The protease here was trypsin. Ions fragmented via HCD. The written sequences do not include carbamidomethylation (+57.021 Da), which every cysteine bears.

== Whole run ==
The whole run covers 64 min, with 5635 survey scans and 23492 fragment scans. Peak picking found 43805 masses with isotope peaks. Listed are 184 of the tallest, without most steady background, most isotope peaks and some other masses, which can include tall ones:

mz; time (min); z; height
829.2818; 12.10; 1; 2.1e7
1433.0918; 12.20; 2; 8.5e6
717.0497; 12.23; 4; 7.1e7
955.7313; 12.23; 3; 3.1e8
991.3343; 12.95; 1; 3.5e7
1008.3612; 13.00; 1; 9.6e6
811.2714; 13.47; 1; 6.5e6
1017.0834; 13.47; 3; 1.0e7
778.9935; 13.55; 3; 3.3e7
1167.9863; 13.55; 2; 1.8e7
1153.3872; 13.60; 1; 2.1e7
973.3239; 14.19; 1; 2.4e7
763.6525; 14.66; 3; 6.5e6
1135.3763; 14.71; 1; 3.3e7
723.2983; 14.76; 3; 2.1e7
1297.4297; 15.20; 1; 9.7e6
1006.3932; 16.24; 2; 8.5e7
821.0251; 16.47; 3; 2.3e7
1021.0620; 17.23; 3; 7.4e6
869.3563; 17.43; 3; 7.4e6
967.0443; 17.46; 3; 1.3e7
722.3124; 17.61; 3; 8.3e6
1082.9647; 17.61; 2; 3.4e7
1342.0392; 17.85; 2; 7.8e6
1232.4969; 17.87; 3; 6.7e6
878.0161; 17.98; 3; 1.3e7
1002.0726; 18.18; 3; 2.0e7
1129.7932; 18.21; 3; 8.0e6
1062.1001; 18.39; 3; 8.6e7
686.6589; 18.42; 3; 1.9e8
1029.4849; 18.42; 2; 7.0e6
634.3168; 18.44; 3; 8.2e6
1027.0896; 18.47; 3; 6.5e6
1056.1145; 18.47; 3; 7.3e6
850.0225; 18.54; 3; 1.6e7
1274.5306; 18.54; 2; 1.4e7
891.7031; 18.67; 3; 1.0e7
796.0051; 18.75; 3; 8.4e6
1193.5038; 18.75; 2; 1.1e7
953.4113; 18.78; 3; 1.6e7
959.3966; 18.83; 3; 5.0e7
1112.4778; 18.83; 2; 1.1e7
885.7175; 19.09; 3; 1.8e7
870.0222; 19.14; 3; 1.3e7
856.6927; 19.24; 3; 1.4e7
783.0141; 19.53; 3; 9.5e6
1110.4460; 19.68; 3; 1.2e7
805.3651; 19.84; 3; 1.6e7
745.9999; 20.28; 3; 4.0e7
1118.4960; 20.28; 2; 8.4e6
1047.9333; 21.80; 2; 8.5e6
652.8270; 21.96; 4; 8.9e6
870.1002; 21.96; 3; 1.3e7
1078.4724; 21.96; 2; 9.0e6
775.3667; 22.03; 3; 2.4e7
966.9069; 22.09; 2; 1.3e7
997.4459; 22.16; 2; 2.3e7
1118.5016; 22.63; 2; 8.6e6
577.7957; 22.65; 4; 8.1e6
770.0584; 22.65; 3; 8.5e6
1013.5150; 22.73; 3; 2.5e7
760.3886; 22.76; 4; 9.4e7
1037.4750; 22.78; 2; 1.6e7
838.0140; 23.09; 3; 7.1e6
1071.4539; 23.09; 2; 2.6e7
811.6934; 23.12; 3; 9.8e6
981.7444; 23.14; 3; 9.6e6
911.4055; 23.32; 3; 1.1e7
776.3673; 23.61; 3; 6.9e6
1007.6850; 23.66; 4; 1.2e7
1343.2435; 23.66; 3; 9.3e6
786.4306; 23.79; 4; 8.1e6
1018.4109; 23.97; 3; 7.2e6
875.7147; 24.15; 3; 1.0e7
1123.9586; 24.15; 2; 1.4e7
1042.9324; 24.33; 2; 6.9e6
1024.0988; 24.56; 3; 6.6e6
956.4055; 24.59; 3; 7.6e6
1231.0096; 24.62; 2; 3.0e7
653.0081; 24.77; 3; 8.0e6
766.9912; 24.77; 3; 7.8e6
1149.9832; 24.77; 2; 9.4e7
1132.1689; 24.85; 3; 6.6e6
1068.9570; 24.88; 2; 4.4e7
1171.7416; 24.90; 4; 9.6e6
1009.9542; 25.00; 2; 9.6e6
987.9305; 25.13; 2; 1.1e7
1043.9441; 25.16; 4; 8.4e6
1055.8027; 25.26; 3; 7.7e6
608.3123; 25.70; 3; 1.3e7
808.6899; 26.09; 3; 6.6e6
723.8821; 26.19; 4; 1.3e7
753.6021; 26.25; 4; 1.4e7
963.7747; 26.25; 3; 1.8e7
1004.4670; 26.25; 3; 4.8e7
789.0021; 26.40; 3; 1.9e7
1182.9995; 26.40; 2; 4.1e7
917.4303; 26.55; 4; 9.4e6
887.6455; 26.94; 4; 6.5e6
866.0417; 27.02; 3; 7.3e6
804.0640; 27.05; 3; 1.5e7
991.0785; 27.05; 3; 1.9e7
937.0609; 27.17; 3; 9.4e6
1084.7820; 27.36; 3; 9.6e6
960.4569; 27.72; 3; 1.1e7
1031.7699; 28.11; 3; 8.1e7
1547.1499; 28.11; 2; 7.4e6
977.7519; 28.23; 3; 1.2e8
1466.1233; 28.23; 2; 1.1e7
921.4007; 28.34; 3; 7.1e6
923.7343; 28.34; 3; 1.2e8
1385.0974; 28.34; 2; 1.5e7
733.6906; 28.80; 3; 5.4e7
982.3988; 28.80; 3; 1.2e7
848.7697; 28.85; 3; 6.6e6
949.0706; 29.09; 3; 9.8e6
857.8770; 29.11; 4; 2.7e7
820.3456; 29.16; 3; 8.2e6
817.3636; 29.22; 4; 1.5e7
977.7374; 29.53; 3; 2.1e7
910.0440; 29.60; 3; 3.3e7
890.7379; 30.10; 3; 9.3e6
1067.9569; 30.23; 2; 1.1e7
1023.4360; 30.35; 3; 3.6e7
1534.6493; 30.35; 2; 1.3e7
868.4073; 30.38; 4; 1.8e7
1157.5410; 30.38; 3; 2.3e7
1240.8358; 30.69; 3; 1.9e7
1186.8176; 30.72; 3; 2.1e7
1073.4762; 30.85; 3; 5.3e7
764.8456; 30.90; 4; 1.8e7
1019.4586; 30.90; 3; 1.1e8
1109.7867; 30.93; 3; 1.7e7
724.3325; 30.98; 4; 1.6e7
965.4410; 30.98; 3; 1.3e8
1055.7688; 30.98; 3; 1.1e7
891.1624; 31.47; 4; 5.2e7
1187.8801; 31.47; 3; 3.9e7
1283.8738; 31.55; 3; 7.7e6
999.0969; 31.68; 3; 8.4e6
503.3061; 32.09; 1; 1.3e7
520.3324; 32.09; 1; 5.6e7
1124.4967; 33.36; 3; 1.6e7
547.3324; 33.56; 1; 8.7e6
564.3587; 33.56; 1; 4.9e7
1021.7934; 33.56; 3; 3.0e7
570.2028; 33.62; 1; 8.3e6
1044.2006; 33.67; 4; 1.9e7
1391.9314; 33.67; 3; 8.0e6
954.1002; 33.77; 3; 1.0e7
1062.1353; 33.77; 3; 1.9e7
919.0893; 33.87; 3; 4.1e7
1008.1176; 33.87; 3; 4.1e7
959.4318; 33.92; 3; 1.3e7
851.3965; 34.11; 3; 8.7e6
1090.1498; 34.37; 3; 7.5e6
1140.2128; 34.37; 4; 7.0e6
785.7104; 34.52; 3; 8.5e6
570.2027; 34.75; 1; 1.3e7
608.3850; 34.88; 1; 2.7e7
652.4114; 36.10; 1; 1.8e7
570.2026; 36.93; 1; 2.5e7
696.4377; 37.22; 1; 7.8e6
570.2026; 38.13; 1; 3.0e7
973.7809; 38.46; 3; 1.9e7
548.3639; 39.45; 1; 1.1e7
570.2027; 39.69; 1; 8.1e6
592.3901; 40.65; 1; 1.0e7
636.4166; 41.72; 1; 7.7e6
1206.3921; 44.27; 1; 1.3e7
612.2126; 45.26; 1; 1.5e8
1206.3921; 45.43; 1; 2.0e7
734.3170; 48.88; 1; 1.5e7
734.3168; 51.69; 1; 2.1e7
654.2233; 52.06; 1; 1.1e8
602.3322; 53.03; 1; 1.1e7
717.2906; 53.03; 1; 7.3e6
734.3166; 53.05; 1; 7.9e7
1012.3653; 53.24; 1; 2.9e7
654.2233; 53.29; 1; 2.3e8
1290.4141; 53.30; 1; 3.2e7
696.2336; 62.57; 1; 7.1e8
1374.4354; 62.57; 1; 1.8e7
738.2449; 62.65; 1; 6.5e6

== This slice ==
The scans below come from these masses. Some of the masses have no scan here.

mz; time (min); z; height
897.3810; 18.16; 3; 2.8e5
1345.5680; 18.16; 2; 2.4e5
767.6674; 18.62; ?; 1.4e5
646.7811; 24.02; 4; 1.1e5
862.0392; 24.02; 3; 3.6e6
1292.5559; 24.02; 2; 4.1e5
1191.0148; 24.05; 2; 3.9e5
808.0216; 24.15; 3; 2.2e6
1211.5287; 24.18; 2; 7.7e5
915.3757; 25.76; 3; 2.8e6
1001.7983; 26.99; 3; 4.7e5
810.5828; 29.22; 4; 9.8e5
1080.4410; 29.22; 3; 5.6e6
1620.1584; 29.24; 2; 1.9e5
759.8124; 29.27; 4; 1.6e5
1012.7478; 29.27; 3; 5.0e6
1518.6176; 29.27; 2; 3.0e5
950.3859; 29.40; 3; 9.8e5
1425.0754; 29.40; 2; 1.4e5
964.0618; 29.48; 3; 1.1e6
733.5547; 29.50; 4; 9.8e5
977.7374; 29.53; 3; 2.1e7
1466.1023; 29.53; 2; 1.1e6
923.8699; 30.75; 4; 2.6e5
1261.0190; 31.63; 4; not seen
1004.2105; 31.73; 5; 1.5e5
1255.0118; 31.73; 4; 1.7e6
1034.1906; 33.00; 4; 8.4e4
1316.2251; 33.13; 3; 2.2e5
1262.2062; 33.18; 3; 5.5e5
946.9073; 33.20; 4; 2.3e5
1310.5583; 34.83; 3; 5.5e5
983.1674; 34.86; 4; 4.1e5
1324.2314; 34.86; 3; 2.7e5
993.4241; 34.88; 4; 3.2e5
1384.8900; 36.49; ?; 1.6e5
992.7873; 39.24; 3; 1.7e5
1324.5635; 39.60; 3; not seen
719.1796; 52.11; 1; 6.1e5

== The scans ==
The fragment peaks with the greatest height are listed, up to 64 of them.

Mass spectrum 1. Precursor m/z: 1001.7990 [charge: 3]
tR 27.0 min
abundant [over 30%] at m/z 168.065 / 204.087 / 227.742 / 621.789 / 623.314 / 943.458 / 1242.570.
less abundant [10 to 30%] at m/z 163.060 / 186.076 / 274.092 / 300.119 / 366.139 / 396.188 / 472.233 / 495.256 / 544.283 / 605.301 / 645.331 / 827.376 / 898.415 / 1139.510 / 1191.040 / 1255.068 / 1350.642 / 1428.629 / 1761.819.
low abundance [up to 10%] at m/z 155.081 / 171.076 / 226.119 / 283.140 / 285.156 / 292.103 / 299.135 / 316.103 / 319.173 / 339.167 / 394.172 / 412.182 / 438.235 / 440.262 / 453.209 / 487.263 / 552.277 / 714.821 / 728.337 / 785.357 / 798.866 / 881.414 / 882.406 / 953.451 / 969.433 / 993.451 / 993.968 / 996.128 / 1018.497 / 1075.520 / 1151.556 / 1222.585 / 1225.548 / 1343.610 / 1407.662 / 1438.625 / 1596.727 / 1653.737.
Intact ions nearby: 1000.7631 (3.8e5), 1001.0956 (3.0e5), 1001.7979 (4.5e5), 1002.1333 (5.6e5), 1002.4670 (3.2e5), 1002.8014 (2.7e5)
Fragment assignments:
1242.570	y13
943.458	y10
621.789	y13 2+
623.314	b8
1191.040	y25 2+
495.256	b6
472.233	y10 2+
1761.819	b20
396.188	b5
300.119	internal-GEP[+15.9949]
1350.642	b15
827.376	y18 2+
544.283	y6
645.331	y7
605.301	b8-H2O
1255.068	y27 2+
1428.629	y15
1407.662	b16
798.866	y17 2+
226.119	internal-PQ
171.076	internal-P[+15.9949]G
552.277	b7
1653.737	y18
319.173	y3
1018.497	b12
996.128	precursor-NH3 3+
1222.585	b14
487.263	y5
993.451	y21 2+
882.406	y19-H2O 2+
155.081	b2
283.140	internal-GPQ
1596.727	y17
714.821	y15 2+
1075.520	b13
285.156	internal-GAVG
299.135	internal-P[+15.9949]GQ
453.209	internal-P[+15.9949]GPQG
438.235	internal-PP[+15.9949]GAV
1225.548	y13-NH3
339.167	internal-PP[+15.9949]GA
Putative IDs:
  GPP[+15.9949]GAVGAP[+15.9949]GPQGFQGPAGEP[+15.9949]GEP[+15.9949]GQTGPAGSR (0.65)

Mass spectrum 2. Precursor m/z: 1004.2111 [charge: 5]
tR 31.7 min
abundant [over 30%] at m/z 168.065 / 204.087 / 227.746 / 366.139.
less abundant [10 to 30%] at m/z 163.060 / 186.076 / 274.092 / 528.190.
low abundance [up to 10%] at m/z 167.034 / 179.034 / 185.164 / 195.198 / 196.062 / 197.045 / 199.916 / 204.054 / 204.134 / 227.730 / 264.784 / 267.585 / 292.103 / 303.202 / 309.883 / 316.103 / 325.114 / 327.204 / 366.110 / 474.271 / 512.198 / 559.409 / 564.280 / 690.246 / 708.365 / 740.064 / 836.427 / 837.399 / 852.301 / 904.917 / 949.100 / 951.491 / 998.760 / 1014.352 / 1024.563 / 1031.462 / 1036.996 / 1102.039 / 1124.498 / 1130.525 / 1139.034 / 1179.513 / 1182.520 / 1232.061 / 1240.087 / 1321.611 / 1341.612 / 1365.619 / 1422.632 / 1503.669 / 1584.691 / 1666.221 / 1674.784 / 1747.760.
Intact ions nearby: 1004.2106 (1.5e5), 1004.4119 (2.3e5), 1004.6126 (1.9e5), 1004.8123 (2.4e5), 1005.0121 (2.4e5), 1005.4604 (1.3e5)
Fragment assignments:
204.087	HexNAc oxonium
366.139	HexHexNAc oxonium
168.065	HexNAc-2H2O oxonium
186.076	HexNAc-H2O oxonium
528.190	Hex2HexNAc oxonium
274.092	NeuAc-H2O oxonium
1240.087	Y2 2+
204.134	y2
564.280	y5
292.103	NeuAc oxonium
512.198	HexHexNAcFuc oxonium
474.271	b4
327.204	b3
303.202	y3
1365.619	y13
185.164	a2
708.365	b6
836.427	b8
1036.996	Y0 2+
Putative IDs:
  VINFYAGANQSMNVTCVGK plus an N-glycan near 2944 Da; its composition is open (0.90)

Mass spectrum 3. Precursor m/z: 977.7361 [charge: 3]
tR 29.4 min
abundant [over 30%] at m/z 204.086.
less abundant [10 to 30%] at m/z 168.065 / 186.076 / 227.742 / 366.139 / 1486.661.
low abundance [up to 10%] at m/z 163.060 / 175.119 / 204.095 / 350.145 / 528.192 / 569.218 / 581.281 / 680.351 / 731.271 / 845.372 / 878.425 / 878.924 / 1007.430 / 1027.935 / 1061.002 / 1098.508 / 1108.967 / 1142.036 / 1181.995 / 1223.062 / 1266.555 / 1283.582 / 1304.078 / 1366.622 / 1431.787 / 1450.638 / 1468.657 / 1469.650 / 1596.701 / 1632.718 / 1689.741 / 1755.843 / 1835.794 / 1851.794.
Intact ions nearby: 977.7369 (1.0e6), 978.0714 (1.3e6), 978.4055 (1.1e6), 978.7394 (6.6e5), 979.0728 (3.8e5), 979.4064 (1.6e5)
Fragment assignments:
204.086	HexNAc oxonium
186.076	HexNAc-H2O oxonium
168.065	HexNAc-2H2O oxonium
1486.661	Y1
366.139	HexHexNAc oxonium
1632.718	Y1+Fuc
1283.582	Y0
1689.741	Y2
1835.794	Y2+Fuc
845.372	Y2 2+
680.351	y5
528.192	Hex2HexNAc oxonium
581.281	y4
1098.508	y9
1851.794	Y3
175.119	y1
1007.430	Y4 2+
Putative IDs:
  N[+1647.6132]ATGMEVGWYR (0.90)

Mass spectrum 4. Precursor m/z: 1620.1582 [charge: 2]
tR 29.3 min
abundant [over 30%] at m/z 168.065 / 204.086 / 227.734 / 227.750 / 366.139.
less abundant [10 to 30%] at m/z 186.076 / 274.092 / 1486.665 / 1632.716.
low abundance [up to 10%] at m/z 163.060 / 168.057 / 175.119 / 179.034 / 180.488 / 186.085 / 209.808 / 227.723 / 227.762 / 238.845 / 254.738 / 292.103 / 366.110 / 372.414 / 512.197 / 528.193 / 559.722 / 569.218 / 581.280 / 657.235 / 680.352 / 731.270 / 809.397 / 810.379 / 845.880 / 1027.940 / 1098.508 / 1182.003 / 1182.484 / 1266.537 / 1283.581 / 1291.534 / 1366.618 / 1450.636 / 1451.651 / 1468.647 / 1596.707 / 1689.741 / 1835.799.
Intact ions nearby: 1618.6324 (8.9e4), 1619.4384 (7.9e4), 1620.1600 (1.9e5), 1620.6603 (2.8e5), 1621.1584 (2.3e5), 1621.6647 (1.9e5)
Fragment assignments:
204.086	HexNAc oxonium
366.139	HexHexNAc oxonium
168.065	HexNAc-2H2O oxonium
186.076	HexNAc-H2O oxonium
1486.665	Y1
1632.716	Y1+Fuc
512.197	HexHexNAcFuc oxonium
1283.581	Y0
528.193	Hex2HexNAc oxonium
1689.741	Y2
1835.799	Y2+Fuc
175.119	y1
809.397	y6
186.085	b2
581.280	y4
1098.508	y9
680.352	y5
Putative IDs:
  NATGMEVGWYR, glycosylated (about 1956 Da of glycan, composition uncertain) (0.90)

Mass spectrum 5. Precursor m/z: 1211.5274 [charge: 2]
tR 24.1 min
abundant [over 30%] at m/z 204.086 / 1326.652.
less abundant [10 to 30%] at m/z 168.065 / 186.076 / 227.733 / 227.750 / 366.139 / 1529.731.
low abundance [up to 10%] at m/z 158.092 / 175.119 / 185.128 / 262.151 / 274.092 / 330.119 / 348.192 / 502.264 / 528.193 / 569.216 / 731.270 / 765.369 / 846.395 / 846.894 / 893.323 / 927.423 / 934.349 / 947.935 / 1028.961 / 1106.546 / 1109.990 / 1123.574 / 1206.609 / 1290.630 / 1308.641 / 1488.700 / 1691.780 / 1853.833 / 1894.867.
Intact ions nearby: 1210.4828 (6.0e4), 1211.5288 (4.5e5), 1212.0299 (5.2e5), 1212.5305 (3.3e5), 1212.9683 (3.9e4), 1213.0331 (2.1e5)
Fragment assignments:
204.086	HexNAc oxonium
1326.652	Y1
186.076	HexNAc-H2O oxonium
1529.731	Y2
168.065	HexNAc-2H2O oxonium
366.139	HexHexNAc oxonium
262.151	y2
765.369	Y2 2+
1691.780	Y3
1853.833	Y4
1123.574	Y0
846.894	Y3 2+ iso1
528.193	Hex2HexNAc oxonium
846.395	Y3 2+
927.423	Y4 2+
502.264	b5-H2O
348.192	b3
175.119	y1
158.092	y1-NH3
185.128	b2
Putative IDs:
  LAYATIN[+1298.4760]DSR (0.90)

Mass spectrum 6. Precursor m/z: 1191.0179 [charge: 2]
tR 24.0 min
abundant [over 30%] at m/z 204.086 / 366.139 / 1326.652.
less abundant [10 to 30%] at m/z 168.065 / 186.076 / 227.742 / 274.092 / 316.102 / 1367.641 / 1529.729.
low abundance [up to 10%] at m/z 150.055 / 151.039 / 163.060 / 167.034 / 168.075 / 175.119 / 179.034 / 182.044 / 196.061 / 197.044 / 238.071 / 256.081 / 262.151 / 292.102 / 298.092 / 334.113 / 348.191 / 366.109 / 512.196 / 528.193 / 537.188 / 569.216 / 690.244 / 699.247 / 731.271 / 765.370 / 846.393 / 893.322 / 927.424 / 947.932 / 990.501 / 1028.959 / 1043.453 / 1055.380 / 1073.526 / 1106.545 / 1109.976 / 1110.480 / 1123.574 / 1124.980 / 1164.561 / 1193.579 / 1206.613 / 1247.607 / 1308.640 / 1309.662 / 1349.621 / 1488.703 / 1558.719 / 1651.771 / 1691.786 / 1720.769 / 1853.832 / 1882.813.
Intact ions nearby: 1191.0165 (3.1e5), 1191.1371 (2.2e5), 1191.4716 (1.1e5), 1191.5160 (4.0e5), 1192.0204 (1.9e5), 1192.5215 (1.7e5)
Fragment assignments:
204.086	HexNAc oxonium
1326.652	Y1
366.139	HexHexNAc oxonium
168.065	HexNAc-2H2O oxonium
186.076	HexNAc-H2O oxonium
1529.729	Y2
262.151	y2
1691.786	Y3
765.370	Y2 2+
528.193	Hex2HexNAc oxonium
846.393	Y3 2+
1853.832	Y4
927.424	Y4 2+
1123.574	Y0
175.119	y1
348.191	b3
Putative IDs:
  LAYATINDSR, glycosylated (about 1257 Da of glycan, composition uncertain) (0.90)

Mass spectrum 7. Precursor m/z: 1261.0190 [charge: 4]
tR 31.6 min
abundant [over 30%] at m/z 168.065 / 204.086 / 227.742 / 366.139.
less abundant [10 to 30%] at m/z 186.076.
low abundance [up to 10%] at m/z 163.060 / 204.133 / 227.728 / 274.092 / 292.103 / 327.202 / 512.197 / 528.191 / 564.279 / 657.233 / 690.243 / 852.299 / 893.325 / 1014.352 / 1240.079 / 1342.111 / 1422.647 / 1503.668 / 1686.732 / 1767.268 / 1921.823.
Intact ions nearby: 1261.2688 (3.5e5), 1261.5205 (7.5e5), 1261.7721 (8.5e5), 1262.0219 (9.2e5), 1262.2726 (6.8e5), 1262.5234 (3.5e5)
Fragment assignments: none
Putative IDs: no confident match

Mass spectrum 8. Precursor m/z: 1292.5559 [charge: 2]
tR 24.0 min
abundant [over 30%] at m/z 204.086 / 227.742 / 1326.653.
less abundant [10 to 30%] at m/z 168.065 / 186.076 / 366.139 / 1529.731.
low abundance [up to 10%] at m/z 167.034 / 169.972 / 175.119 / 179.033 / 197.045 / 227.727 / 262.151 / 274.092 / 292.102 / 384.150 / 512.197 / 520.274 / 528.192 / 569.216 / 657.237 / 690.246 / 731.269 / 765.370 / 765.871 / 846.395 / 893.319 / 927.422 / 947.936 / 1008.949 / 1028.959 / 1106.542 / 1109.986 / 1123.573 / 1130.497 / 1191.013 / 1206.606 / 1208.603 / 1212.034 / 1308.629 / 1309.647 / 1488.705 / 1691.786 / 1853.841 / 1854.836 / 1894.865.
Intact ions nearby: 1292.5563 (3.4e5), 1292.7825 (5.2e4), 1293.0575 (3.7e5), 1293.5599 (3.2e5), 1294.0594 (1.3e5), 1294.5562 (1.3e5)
Fragment assignments:
204.086	HexNAc oxonium
1326.653	Y1
366.139	HexHexNAc oxonium
186.076	HexNAc-H2O oxonium
168.065	HexNAc-2H2O oxonium
1529.731	Y2
1691.786	Y3
262.151	y2
1123.573	Y0
1854.836	Y4 iso1
765.370	Y2 2+
528.192	Hex2HexNAc oxonium
1853.841	Y4
846.395	Y3 2+
927.422	Y4 2+
520.274	b5
175.119	y1
Putative IDs:
  LAYATINDSR carrying about 1461 Da of N-glycan of unsettled composition (0.90)

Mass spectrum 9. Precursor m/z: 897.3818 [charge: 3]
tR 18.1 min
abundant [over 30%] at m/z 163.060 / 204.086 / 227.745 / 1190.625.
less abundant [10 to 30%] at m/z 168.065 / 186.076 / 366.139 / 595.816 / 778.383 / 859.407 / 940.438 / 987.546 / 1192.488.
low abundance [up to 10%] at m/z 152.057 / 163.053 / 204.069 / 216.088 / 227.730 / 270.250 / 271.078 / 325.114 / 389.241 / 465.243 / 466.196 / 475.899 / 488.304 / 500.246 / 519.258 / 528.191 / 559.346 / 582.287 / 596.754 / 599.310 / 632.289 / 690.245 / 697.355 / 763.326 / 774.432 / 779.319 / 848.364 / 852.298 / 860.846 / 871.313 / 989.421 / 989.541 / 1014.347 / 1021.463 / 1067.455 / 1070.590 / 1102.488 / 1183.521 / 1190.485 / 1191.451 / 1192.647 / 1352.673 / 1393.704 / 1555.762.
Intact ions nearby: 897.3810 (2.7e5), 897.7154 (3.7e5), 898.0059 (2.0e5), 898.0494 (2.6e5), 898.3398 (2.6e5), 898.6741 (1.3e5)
Fragment assignments:
204.086	HexNAc oxonium
1190.625	Y1
366.139	HexHexNAc oxonium
168.065	HexNAc-2H2O oxonium
186.076	HexNAc-H2O oxonium
595.816	Y1 2+
859.407	Y4 2+
987.546	Y0
778.383	Y3 2+
940.438	Y5 2+
697.355	Y2 2+
528.191	Hex2HexNAc oxonium
1393.704	Y2
559.346	y5
488.304	y4
599.310	b6
1555.762	Y3
582.287	b6-NH3
389.241	y3
774.432	y7
465.243	Y2 3+
500.246	b5
519.258	Y3 3+
Putative IDs:
  VN[+1702.5813]NTAVIEK (0.90)

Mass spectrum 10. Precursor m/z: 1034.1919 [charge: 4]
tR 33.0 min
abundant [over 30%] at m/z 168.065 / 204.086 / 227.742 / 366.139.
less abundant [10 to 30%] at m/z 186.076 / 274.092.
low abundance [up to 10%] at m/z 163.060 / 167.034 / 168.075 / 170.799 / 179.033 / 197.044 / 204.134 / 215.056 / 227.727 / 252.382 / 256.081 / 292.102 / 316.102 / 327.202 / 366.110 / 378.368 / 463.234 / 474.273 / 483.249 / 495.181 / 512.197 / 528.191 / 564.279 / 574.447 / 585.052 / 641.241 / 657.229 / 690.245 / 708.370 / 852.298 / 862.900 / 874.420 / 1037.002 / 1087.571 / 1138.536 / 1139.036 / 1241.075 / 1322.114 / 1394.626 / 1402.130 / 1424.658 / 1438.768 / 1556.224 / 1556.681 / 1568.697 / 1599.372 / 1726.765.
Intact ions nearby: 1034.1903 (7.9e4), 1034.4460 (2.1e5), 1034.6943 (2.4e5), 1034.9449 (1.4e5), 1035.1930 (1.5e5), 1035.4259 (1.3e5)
Fragment assignments: none
Putative IDs: no peptide assigned

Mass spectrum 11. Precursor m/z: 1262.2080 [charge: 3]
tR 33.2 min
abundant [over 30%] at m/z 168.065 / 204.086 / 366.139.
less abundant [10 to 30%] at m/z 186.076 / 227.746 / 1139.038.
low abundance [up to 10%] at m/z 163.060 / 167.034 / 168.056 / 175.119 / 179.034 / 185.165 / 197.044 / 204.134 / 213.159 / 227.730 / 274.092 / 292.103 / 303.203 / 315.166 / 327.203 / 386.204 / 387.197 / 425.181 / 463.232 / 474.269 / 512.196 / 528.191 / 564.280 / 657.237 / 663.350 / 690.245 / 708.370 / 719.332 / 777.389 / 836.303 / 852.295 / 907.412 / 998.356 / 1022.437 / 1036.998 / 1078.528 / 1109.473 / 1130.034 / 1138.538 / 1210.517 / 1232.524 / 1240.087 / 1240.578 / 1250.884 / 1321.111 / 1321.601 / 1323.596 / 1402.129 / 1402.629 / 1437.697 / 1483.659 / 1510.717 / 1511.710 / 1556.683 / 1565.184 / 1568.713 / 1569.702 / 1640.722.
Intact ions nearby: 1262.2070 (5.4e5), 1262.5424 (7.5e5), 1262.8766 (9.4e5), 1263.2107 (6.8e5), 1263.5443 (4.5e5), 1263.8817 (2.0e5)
Fragment assignments:
204.086	HexNAc oxonium
366.139	HexHexNAc oxonium
168.065	HexNAc-2H2O oxonium
186.076	HexNAc-H2O oxonium
1139.038	Y1 2+ iso1
528.191	Hex2HexNAc oxonium
512.196	HexHexNAcFuc oxonium
1402.629	Y4 2+ iso1
1138.538	Y1 2+
564.280	y5
1321.601	Y3 2+ iso1
327.203	b3
204.134	y2
425.181	internal-NFY
1402.129	Y4 2+
463.232	y4
213.159	b2
303.203	y3
1036.998	Y0 2+
1321.111	Y3 2+
777.389	y7
185.165	a2
474.269	b4
1078.528	b10
663.350	y6
315.166	internal-NVT
708.370	b6
Putative IDs:
  VINFYAGANQSMNVTCVGK with an N-glycan of about 1712 Da, composition not settled (0.90)

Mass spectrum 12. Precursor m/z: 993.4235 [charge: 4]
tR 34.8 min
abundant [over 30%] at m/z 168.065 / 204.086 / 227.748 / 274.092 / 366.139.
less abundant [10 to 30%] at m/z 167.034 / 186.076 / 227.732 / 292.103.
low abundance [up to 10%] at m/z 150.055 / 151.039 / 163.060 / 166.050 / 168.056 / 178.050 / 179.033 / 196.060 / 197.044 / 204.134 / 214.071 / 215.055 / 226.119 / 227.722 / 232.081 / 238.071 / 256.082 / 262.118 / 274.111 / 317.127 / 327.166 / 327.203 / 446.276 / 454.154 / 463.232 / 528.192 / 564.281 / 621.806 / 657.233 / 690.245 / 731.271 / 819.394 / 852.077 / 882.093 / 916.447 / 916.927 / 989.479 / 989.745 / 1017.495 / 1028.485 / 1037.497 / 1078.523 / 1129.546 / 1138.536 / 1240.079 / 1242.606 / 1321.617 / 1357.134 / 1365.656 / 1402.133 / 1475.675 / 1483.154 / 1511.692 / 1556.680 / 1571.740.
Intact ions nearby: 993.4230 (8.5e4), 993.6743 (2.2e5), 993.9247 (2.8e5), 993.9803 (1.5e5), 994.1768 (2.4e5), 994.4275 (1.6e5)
Fragment assignments:
204.086	HexNAc oxonium
274.092	NeuAc-H2O oxonium
366.139	HexHexNAc oxonium
168.065	HexNAc-2H2O oxonium
186.076	HexNAc-H2O oxonium
292.103	NeuAc oxonium
1138.536	Y1 2+
528.192	Hex2HexNAc oxonium
657.233	HexHexNAcNeuAc oxonium
317.127	internal-CVG
1240.079	Y2 2+
564.281	y5
204.134	y2
1402.133	Y4 2+
327.203	b3
1483.154	Y5 2+
463.232	y4
1078.523	b10
262.118	internal-NF
Putative IDs:
  VINFYAGANQSMNVTCVGK plus an N-glycan near 1898 Da; its composition is open (0.90)

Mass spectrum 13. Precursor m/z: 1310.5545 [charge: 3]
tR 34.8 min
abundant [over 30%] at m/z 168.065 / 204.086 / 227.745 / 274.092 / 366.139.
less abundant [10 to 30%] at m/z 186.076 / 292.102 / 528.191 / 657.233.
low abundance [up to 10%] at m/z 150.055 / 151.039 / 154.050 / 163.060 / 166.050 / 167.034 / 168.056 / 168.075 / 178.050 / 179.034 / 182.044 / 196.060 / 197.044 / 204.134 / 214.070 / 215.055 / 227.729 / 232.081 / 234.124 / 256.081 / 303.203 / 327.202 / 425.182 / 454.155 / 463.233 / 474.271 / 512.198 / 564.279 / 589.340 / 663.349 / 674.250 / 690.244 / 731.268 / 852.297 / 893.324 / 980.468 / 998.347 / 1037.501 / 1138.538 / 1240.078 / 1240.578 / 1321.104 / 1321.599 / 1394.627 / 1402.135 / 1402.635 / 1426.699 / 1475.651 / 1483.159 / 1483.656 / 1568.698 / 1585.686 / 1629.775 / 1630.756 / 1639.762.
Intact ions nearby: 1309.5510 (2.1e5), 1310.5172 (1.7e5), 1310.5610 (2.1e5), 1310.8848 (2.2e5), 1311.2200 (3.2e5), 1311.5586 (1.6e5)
Fragment assignments:
204.086	HexNAc oxonium
274.092	NeuAc-H2O oxonium
366.139	HexHexNAc oxonium
168.065	HexNAc-2H2O oxonium
186.076	HexNAc-H2O oxonium
292.102	NeuAc oxonium
657.233	HexHexNAcNeuAc oxonium
528.191	Hex2HexNAc oxonium
1138.538	Y1 2+
512.198	HexHexNAcFuc oxonium
204.134	y2
1483.656	Y5 2+ iso1
1402.635	Y4 2+ iso1
1321.599	Y3 2+ iso1
564.279	y5
1240.578	Y2 2+ iso1
327.202	b3
474.271	b4
1321.104	Y3 2+
463.233	y4
1240.078	Y2 2+
303.203	y3
425.182	internal-NFY
1402.135	Y4 2+
1483.159	Y5 2+
663.349	y6
Putative IDs:
  VINFYAGANQSMNVTCVGK + an N-glycan of composition HexNAc3Hex5Fuc1NeuAc1 (+1856.656 Da) (site open) (0.90)

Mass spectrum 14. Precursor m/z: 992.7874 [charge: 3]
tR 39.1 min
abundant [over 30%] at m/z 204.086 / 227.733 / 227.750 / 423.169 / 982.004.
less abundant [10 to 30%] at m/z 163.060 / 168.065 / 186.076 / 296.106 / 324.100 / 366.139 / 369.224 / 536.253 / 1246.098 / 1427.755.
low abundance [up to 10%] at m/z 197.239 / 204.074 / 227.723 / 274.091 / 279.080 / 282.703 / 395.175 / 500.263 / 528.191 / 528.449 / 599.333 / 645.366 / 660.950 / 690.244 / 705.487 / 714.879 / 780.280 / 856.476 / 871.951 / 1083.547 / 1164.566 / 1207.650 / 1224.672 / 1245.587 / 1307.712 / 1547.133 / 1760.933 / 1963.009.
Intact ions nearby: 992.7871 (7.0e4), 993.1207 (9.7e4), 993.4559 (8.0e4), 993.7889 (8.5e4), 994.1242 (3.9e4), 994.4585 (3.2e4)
Fragment assignments:
204.086	HexNAc oxonium
423.169	b3
982.004	Y1 2+
168.065	HexNAc-2H2O oxonium
366.139	HexHexNAc oxonium
324.100	b2
369.224	y3
296.106	a2
186.076	HexNAc-H2O oxonium
536.253	b4
1246.098	Y4 2+ iso1
500.263	y4
1083.547	Y2 2+
599.333	y5
1963.009	Y1
1224.672	y11
528.191	Hex2HexNAc oxonium
1245.587	Y4 2+
1207.650	y11-NH3
395.175	a3
1164.566	Y3 2+
Putative IDs:
  CYVIPLN[+1216.4229]TSIVMPPR (0.90)

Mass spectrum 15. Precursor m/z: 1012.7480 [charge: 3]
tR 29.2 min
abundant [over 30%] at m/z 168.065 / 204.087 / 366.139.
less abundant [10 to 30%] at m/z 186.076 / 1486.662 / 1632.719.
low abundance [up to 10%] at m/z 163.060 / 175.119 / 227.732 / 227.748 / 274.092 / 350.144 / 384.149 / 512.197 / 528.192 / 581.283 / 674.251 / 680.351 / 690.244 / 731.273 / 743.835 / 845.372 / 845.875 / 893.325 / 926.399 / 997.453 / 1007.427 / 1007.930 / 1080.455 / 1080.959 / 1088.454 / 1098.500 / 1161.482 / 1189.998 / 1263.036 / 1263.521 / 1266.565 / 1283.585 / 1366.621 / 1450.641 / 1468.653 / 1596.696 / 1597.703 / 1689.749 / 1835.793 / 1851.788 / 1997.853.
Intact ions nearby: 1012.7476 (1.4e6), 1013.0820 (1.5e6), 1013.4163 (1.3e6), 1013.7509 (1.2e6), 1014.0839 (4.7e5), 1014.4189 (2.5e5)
Fragment assignments:
204.087	HexNAc oxonium
366.139	HexHexNAc oxonium
168.065	HexNAc-2H2O oxonium
186.076	HexNAc-H2O oxonium
1486.662	Y1
1632.719	Y1+Fuc
512.197	HexHexNAcFuc oxonium
1283.585	Y0
528.192	Hex2HexNAc oxonium
1007.930	Y4 2+ iso1
845.875	Y2 2+ iso1
1007.427	Y4 2+
997.453	y8
845.372	Y2 2+
1689.749	Y2
581.283	y4
680.351	y5
1098.500	y9
1851.788	Y3
175.119	y1
1088.454	Y5 2+
1835.793	Y2+Fuc
926.399	Y3 2+
743.835	Y1 2+
Putative IDs:
  NATGMEVGWYR with an N-glycan of about 1753 Da, composition not settled (0.90)

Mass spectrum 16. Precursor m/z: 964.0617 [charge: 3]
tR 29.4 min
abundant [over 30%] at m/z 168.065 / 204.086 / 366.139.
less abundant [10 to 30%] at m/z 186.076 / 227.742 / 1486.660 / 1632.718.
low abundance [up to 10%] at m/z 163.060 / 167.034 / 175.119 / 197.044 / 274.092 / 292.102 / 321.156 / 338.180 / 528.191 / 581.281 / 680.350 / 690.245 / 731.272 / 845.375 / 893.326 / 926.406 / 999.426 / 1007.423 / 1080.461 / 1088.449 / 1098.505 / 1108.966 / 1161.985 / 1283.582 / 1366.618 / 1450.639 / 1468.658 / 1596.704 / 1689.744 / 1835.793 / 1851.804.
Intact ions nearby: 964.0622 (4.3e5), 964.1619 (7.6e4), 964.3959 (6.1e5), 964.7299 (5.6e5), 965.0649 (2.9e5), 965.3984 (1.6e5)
Fragment assignments:
204.086	HexNAc oxonium
366.139	HexHexNAc oxonium
168.065	HexNAc-2H2O oxonium
186.076	HexNAc-H2O oxonium
1486.660	Y1
1632.718	Y1+Fuc
1283.582	Y0
528.191	Hex2HexNAc oxonium
1007.423	Y4 2+
845.375	Y2 2+
1689.744	Y2
680.350	y5
1098.505	y9
926.406	Y3 2+
1851.804	Y3
581.281	y4
1088.449	Y5 2+
175.119	y1
1835.793	Y2+Fuc
321.156	y2-NH3
338.180	y2
Putative IDs:
  NATGMEVGWYR, glycosylated (about 1607 Da of glycan, composition uncertain) (0.90)

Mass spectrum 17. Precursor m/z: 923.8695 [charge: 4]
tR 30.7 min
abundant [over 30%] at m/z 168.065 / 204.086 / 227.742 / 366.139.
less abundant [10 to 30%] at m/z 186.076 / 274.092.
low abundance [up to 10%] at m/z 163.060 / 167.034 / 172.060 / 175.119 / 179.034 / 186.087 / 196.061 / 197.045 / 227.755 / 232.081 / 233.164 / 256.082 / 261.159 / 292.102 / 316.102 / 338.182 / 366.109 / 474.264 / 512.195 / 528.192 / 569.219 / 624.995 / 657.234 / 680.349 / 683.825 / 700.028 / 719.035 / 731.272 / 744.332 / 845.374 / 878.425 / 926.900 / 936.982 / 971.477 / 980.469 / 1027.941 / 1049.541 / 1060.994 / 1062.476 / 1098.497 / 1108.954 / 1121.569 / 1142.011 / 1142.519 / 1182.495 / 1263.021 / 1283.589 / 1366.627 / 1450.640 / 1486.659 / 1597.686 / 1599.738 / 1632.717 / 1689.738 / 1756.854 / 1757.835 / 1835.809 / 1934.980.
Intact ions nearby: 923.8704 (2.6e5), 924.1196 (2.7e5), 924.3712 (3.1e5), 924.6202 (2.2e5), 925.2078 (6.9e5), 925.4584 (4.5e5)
Fragment assignments:
204.086	HexNAc oxonium
366.139	HexHexNAc oxonium
168.065	HexNAc-2H2O oxonium
186.076	HexNAc-H2O oxonium
274.092	NeuAc-H2O oxonium
1486.659	Y1
1632.717	Y1+Fuc
292.102	NeuAc oxonium
657.234	HexHexNAcNeuAc oxonium
512.195	HexHexNAcFuc oxonium
1283.589	Y0
528.192	Hex2HexNAc oxonium
1689.738	Y2
1835.809	Y2+Fuc
845.374	Y2 2+
680.349	y5
1098.497	y9
186.087	b2
175.119	y1
338.182	y2
Putative IDs:
  NATGMEVGWYR with an N-glycan of about 2409 Da, composition not settled (0.90)

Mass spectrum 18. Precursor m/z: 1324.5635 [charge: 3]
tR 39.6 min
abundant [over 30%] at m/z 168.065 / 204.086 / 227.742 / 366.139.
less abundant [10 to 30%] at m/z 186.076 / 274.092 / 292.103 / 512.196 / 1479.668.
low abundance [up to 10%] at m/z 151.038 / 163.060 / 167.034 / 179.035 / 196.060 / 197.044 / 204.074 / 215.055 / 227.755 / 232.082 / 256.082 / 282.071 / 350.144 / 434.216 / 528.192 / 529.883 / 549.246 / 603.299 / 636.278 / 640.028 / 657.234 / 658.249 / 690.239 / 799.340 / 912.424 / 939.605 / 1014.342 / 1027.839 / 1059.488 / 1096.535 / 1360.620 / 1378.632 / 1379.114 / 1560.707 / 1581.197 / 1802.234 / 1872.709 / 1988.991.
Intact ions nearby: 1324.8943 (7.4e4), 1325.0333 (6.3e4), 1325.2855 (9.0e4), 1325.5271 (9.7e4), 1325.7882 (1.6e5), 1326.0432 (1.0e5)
Fragment assignments:
204.086	HexNAc oxonium
366.139	HexHexNAc oxonium
168.065	HexNAc-2H2O oxonium
186.076	HexNAc-H2O oxonium
1479.668	Y1 2+
528.192	Hex2HexNAc oxonium
636.278	y5
799.340	y6
434.216	y3
1059.488	y8
1378.632	b14-H2O
912.424	y7
1581.197	Y2 2+
549.246	y4
Putative IDs:
  LPNETAGPETGESLANDFLYSDVCR with an N-glycan of about 1216 Da, composition not settled (0.90)

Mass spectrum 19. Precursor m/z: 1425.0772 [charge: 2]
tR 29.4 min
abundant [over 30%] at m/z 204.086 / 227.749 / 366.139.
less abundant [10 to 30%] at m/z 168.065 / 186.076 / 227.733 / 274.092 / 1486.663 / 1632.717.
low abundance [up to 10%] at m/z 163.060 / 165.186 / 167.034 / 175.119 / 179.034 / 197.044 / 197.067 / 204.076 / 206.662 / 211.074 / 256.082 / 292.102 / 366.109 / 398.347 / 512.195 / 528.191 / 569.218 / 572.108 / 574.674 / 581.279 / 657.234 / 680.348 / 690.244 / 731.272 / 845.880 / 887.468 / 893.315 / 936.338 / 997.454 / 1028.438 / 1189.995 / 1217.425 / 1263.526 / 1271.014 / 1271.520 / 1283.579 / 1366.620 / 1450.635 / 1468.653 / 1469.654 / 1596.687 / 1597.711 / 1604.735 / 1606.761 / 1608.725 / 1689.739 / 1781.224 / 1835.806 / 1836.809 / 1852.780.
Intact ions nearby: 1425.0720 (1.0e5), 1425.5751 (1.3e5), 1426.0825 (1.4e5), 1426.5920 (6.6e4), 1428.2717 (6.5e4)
Fragment assignments:
204.086	HexNAc oxonium
366.139	HexHexNAc oxonium
168.065	HexNAc-2H2O oxonium
186.076	HexNAc-H2O oxonium
1486.663	Y1
1632.717	Y1+Fuc
1689.739	Y2
1283.579	Y0
175.119	y1
512.195	HexHexNAcFuc oxonium
1836.809	Y2+Fuc iso1
528.191	Hex2HexNAc oxonium
680.348	y5
1835.806	Y2+Fuc
997.454	y8
581.279	y4
Putative IDs:
  NATGMEVGWYR plus an N-glycan near 1566 Da; its composition is open (0.90)

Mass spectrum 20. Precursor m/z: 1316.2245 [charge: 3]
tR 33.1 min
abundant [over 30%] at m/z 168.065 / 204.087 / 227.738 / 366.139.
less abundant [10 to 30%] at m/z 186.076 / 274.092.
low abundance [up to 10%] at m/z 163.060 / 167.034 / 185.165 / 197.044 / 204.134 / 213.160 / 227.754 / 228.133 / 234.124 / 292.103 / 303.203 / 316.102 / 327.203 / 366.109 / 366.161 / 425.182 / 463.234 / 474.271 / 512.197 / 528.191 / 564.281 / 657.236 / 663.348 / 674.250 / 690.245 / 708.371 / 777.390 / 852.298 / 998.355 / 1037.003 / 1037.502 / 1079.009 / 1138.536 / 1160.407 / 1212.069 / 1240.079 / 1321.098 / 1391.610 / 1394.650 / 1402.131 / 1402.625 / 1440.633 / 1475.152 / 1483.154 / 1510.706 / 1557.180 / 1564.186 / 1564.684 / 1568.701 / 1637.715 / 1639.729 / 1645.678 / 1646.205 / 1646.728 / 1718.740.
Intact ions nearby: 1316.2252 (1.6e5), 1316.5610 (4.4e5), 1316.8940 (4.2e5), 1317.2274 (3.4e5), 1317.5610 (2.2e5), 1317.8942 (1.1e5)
Fragment assignments:
204.087	HexNAc oxonium
366.139	HexHexNAc oxonium
168.065	HexNAc-2H2O oxonium
186.076	HexNAc-H2O oxonium
512.197	HexHexNAcFuc oxonium
1138.536	Y1 2+
528.191	Hex2HexNAc oxonium
1402.625	Y4 2+ iso1
564.281	y5
204.134	y2
327.203	b3
463.234	y4
1037.502	Y0 2+ iso1
1483.154	Y5 2+
1240.079	Y2 2+
1402.131	Y4 2+
185.165	a2
1321.098	Y3 2+
425.182	internal-NFY
663.348	y6
1037.003	Y0 2+
708.371	b6
474.271	b4
213.160	b2
303.203	y3
777.390	y7
228.133	internal-IN
Putative IDs:
  VINFYAGANQSMNVTCVGK carrying about 1874 Da of N-glycan of unsettled composition (0.90)

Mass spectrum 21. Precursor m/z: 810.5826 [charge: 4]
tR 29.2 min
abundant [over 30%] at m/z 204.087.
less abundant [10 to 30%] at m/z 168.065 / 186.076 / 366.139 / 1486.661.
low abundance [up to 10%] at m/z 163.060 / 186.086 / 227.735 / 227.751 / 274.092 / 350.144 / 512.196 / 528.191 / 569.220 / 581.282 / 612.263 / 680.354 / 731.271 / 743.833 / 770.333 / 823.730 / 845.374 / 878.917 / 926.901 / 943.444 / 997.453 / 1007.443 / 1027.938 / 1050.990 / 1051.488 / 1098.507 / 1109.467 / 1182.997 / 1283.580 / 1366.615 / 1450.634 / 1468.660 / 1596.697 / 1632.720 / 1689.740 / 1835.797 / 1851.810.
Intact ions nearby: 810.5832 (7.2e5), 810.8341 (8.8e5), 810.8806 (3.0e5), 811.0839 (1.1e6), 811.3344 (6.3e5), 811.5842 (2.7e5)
Fragment assignments:
204.087	HexNAc oxonium
168.065	HexNAc-2H2O oxonium
366.139	HexHexNAc oxonium
186.076	HexNAc-H2O oxonium
1486.661	Y1
1632.720	Y1+Fuc
512.196	HexHexNAcFuc oxonium
1689.740	Y2
1283.580	Y0
845.374	Y2 2+
1835.797	Y2+Fuc
581.282	y4
528.191	Hex2HexNAc oxonium
743.833	Y1 2+
997.453	y8
680.354	y5
1851.810	Y3
1098.507	y9
1109.467	b10
1007.443	Y4 2+
186.086	b2
Putative IDs:
  NATGMEVGWYR, glycosylated (about 1956 Da of glycan, composition uncertain) (0.90)

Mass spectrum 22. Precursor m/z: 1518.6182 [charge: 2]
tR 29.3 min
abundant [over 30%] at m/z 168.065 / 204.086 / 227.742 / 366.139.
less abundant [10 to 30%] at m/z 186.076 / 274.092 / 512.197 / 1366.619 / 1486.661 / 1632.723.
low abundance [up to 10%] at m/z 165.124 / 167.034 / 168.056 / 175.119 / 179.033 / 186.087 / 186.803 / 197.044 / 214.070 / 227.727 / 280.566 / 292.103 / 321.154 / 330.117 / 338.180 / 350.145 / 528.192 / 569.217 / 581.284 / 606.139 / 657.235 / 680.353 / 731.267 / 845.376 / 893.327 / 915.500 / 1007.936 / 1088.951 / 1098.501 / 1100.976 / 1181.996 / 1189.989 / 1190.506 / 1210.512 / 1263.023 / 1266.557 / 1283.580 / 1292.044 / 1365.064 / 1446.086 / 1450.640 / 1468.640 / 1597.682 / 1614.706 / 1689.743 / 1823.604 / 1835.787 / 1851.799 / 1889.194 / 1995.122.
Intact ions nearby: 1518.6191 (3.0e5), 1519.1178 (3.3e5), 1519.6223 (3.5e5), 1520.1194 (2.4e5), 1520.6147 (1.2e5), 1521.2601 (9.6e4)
Fragment assignments:
204.086	HexNAc oxonium
366.139	HexHexNAc oxonium
168.065	HexNAc-2H2O oxonium
186.076	HexNAc-H2O oxonium
1486.661	Y1
1632.723	Y1+Fuc
512.197	HexHexNAcFuc oxonium
1283.580	Y0
1835.787	Y2+Fuc
1689.743	Y2
528.192	Hex2HexNAc oxonium
680.353	y5
175.119	y1
1851.799	Y3
1098.501	y9
321.154	y2-NH3
186.087	b2
581.284	y4
338.180	y2
845.376	Y2 2+
Putative IDs:
  NATGMEVGWYR, glycosylated (about 1753 Da of glycan, composition uncertain) (0.90)

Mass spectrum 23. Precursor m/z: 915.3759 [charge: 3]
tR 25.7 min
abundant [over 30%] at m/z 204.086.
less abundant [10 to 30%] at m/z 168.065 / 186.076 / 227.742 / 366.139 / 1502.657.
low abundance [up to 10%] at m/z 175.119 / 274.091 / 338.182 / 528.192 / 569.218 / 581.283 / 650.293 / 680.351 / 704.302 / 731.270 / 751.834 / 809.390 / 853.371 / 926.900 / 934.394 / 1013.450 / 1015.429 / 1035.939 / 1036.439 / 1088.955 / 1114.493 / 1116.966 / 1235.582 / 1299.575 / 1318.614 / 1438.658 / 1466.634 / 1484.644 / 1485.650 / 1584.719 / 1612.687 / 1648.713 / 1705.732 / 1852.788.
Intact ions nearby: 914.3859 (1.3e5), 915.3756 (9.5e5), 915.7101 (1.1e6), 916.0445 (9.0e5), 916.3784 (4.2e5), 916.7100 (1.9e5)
Fragment assignments:
204.086	HexNAc oxonium
186.076	HexNAc-H2O oxonium
168.065	HexNAc-2H2O oxonium
1502.657	Y1
366.139	HexHexNAc oxonium
1648.713	Y1+Fuc
1299.575	Y0
853.371	Y2 2+
751.834	Y1 2+
1705.732	Y2
528.192	Hex2HexNAc oxonium
581.283	y4
934.394	Y3 2+
175.119	y1
650.293	Y0 2+
1015.429	Y4 2+
809.390	y6
338.182	y2
1114.493	y9
1013.450	y8
680.351	y5
Putative IDs:
  N[+1444.5339]ATGM[+15.9949]EVGWYR (0.90)

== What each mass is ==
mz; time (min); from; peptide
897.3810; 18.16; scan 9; VN[+1702.5813]NTAVIEK
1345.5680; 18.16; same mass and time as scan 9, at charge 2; VN[+1702.5813]NTAVIEK
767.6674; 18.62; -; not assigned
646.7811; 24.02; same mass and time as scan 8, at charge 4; LAYATINDSR carrying about 1461 Da of N-glycan of unsettled composition
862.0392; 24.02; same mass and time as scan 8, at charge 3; LAYATINDSR carrying about 1461 Da of N-glycan of unsettled composition
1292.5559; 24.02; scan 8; LAYATINDSR plus an N-glycan near 1461 Da; its composition is open
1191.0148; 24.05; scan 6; LAYATINDSR with an N-glycan of about 1257 Da, composition not settled
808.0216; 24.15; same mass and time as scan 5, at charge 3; LAYATIN[+1298.4760]DSR
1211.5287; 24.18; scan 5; LAYATIN[+1298.4760]DSR
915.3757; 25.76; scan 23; N[+1444.5339]ATGM[+15.9949]EVGWYR
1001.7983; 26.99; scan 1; GPP[+15.9949]GAVGAP[+15.9949]GPQGFQGPAGEP[+15.9949]GEP[+15.9949]GQTGPAGSR (uncertain)
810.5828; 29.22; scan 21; NATGMEVGWYR with an N-glycan of about 1956 Da, composition not settled
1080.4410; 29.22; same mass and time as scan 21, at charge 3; NATGMEVGWYR with an N-glycan of about 1956 Da, composition not settled
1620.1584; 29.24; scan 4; NATGMEVGWYR plus an N-glycan near 1956 Da; its composition is open
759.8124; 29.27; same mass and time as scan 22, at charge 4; NATGMEVGWYR with an N-glycan of about 1753 Da, composition not settled
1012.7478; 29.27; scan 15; NATGMEVGWYR plus an N-glycan near 1753 Da; its composition is open
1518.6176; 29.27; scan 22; NATGMEVGWYR carrying about 1753 Da of N-glycan of unsettled composition
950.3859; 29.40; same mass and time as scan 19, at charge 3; NATGMEVGWYR plus an N-glycan near 1566 Da; its composition is open
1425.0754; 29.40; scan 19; NATGMEVGWYR with an N-glycan of about 1566 Da, composition not settled
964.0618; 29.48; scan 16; NATGMEVGWYR plus an N-glycan near 1607 Da; its composition is open
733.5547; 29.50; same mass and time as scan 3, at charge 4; N[+1647.6132]ATGMEVGWYR
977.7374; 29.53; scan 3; N[+1647.6132]ATGMEVGWYR
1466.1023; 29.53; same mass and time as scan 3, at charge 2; N[+1647.6132]ATGMEVGWYR
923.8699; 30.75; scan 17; NATGMEVGWYR, glycosylated (about 2409 Da of glycan, composition uncertain)
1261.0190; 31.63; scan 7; not assigned
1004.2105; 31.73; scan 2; VINFYAGANQSMNVTCVGK plus an N-glycan near 2944 Da; its composition is open
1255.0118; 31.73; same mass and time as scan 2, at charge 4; VINFYAGANQSMNVTCVGK with an N-glycan of about 2944 Da, composition not settled
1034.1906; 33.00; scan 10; not assigned
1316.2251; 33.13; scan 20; VINFYAGANQSMNVTCVGK carrying about 1874 Da of N-glycan of unsettled composition
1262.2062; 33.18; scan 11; VINFYAGANQSMNVTCVGK with an N-glycan of about 1712 Da, composition not settled
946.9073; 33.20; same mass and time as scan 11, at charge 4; VINFYAGANQSMNVTCVGK plus an N-glycan near 1712 Da; its composition is open
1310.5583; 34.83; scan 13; VINFYAGANQSMNVTCVGK + an N-glycan of composition HexNAc3Hex5Fuc1NeuAc1 (+1856.656 Da) (site open)
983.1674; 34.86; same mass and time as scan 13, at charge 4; VINFYAGANQSMNVTCVGK with an N-glycan of composition HexNAc3Hex5Fuc1NeuAc1 (+1856.656 Da); the site is not settled
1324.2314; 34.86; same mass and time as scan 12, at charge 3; VINFYAGANQSMNVTCVGK, glycosylated (about 1898 Da of glycan, composition uncertain)
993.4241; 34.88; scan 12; VINFYAGANQSMNVTCVGK plus an N-glycan near 1898 Da; its composition is open
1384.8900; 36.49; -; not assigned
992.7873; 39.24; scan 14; CYVIPLN[+1216.4229]TSIVMPPR
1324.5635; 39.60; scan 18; LPNETAGPETGESLANDFLYSDVCR carrying about 1216 Da of N-glycan of unsettled composition
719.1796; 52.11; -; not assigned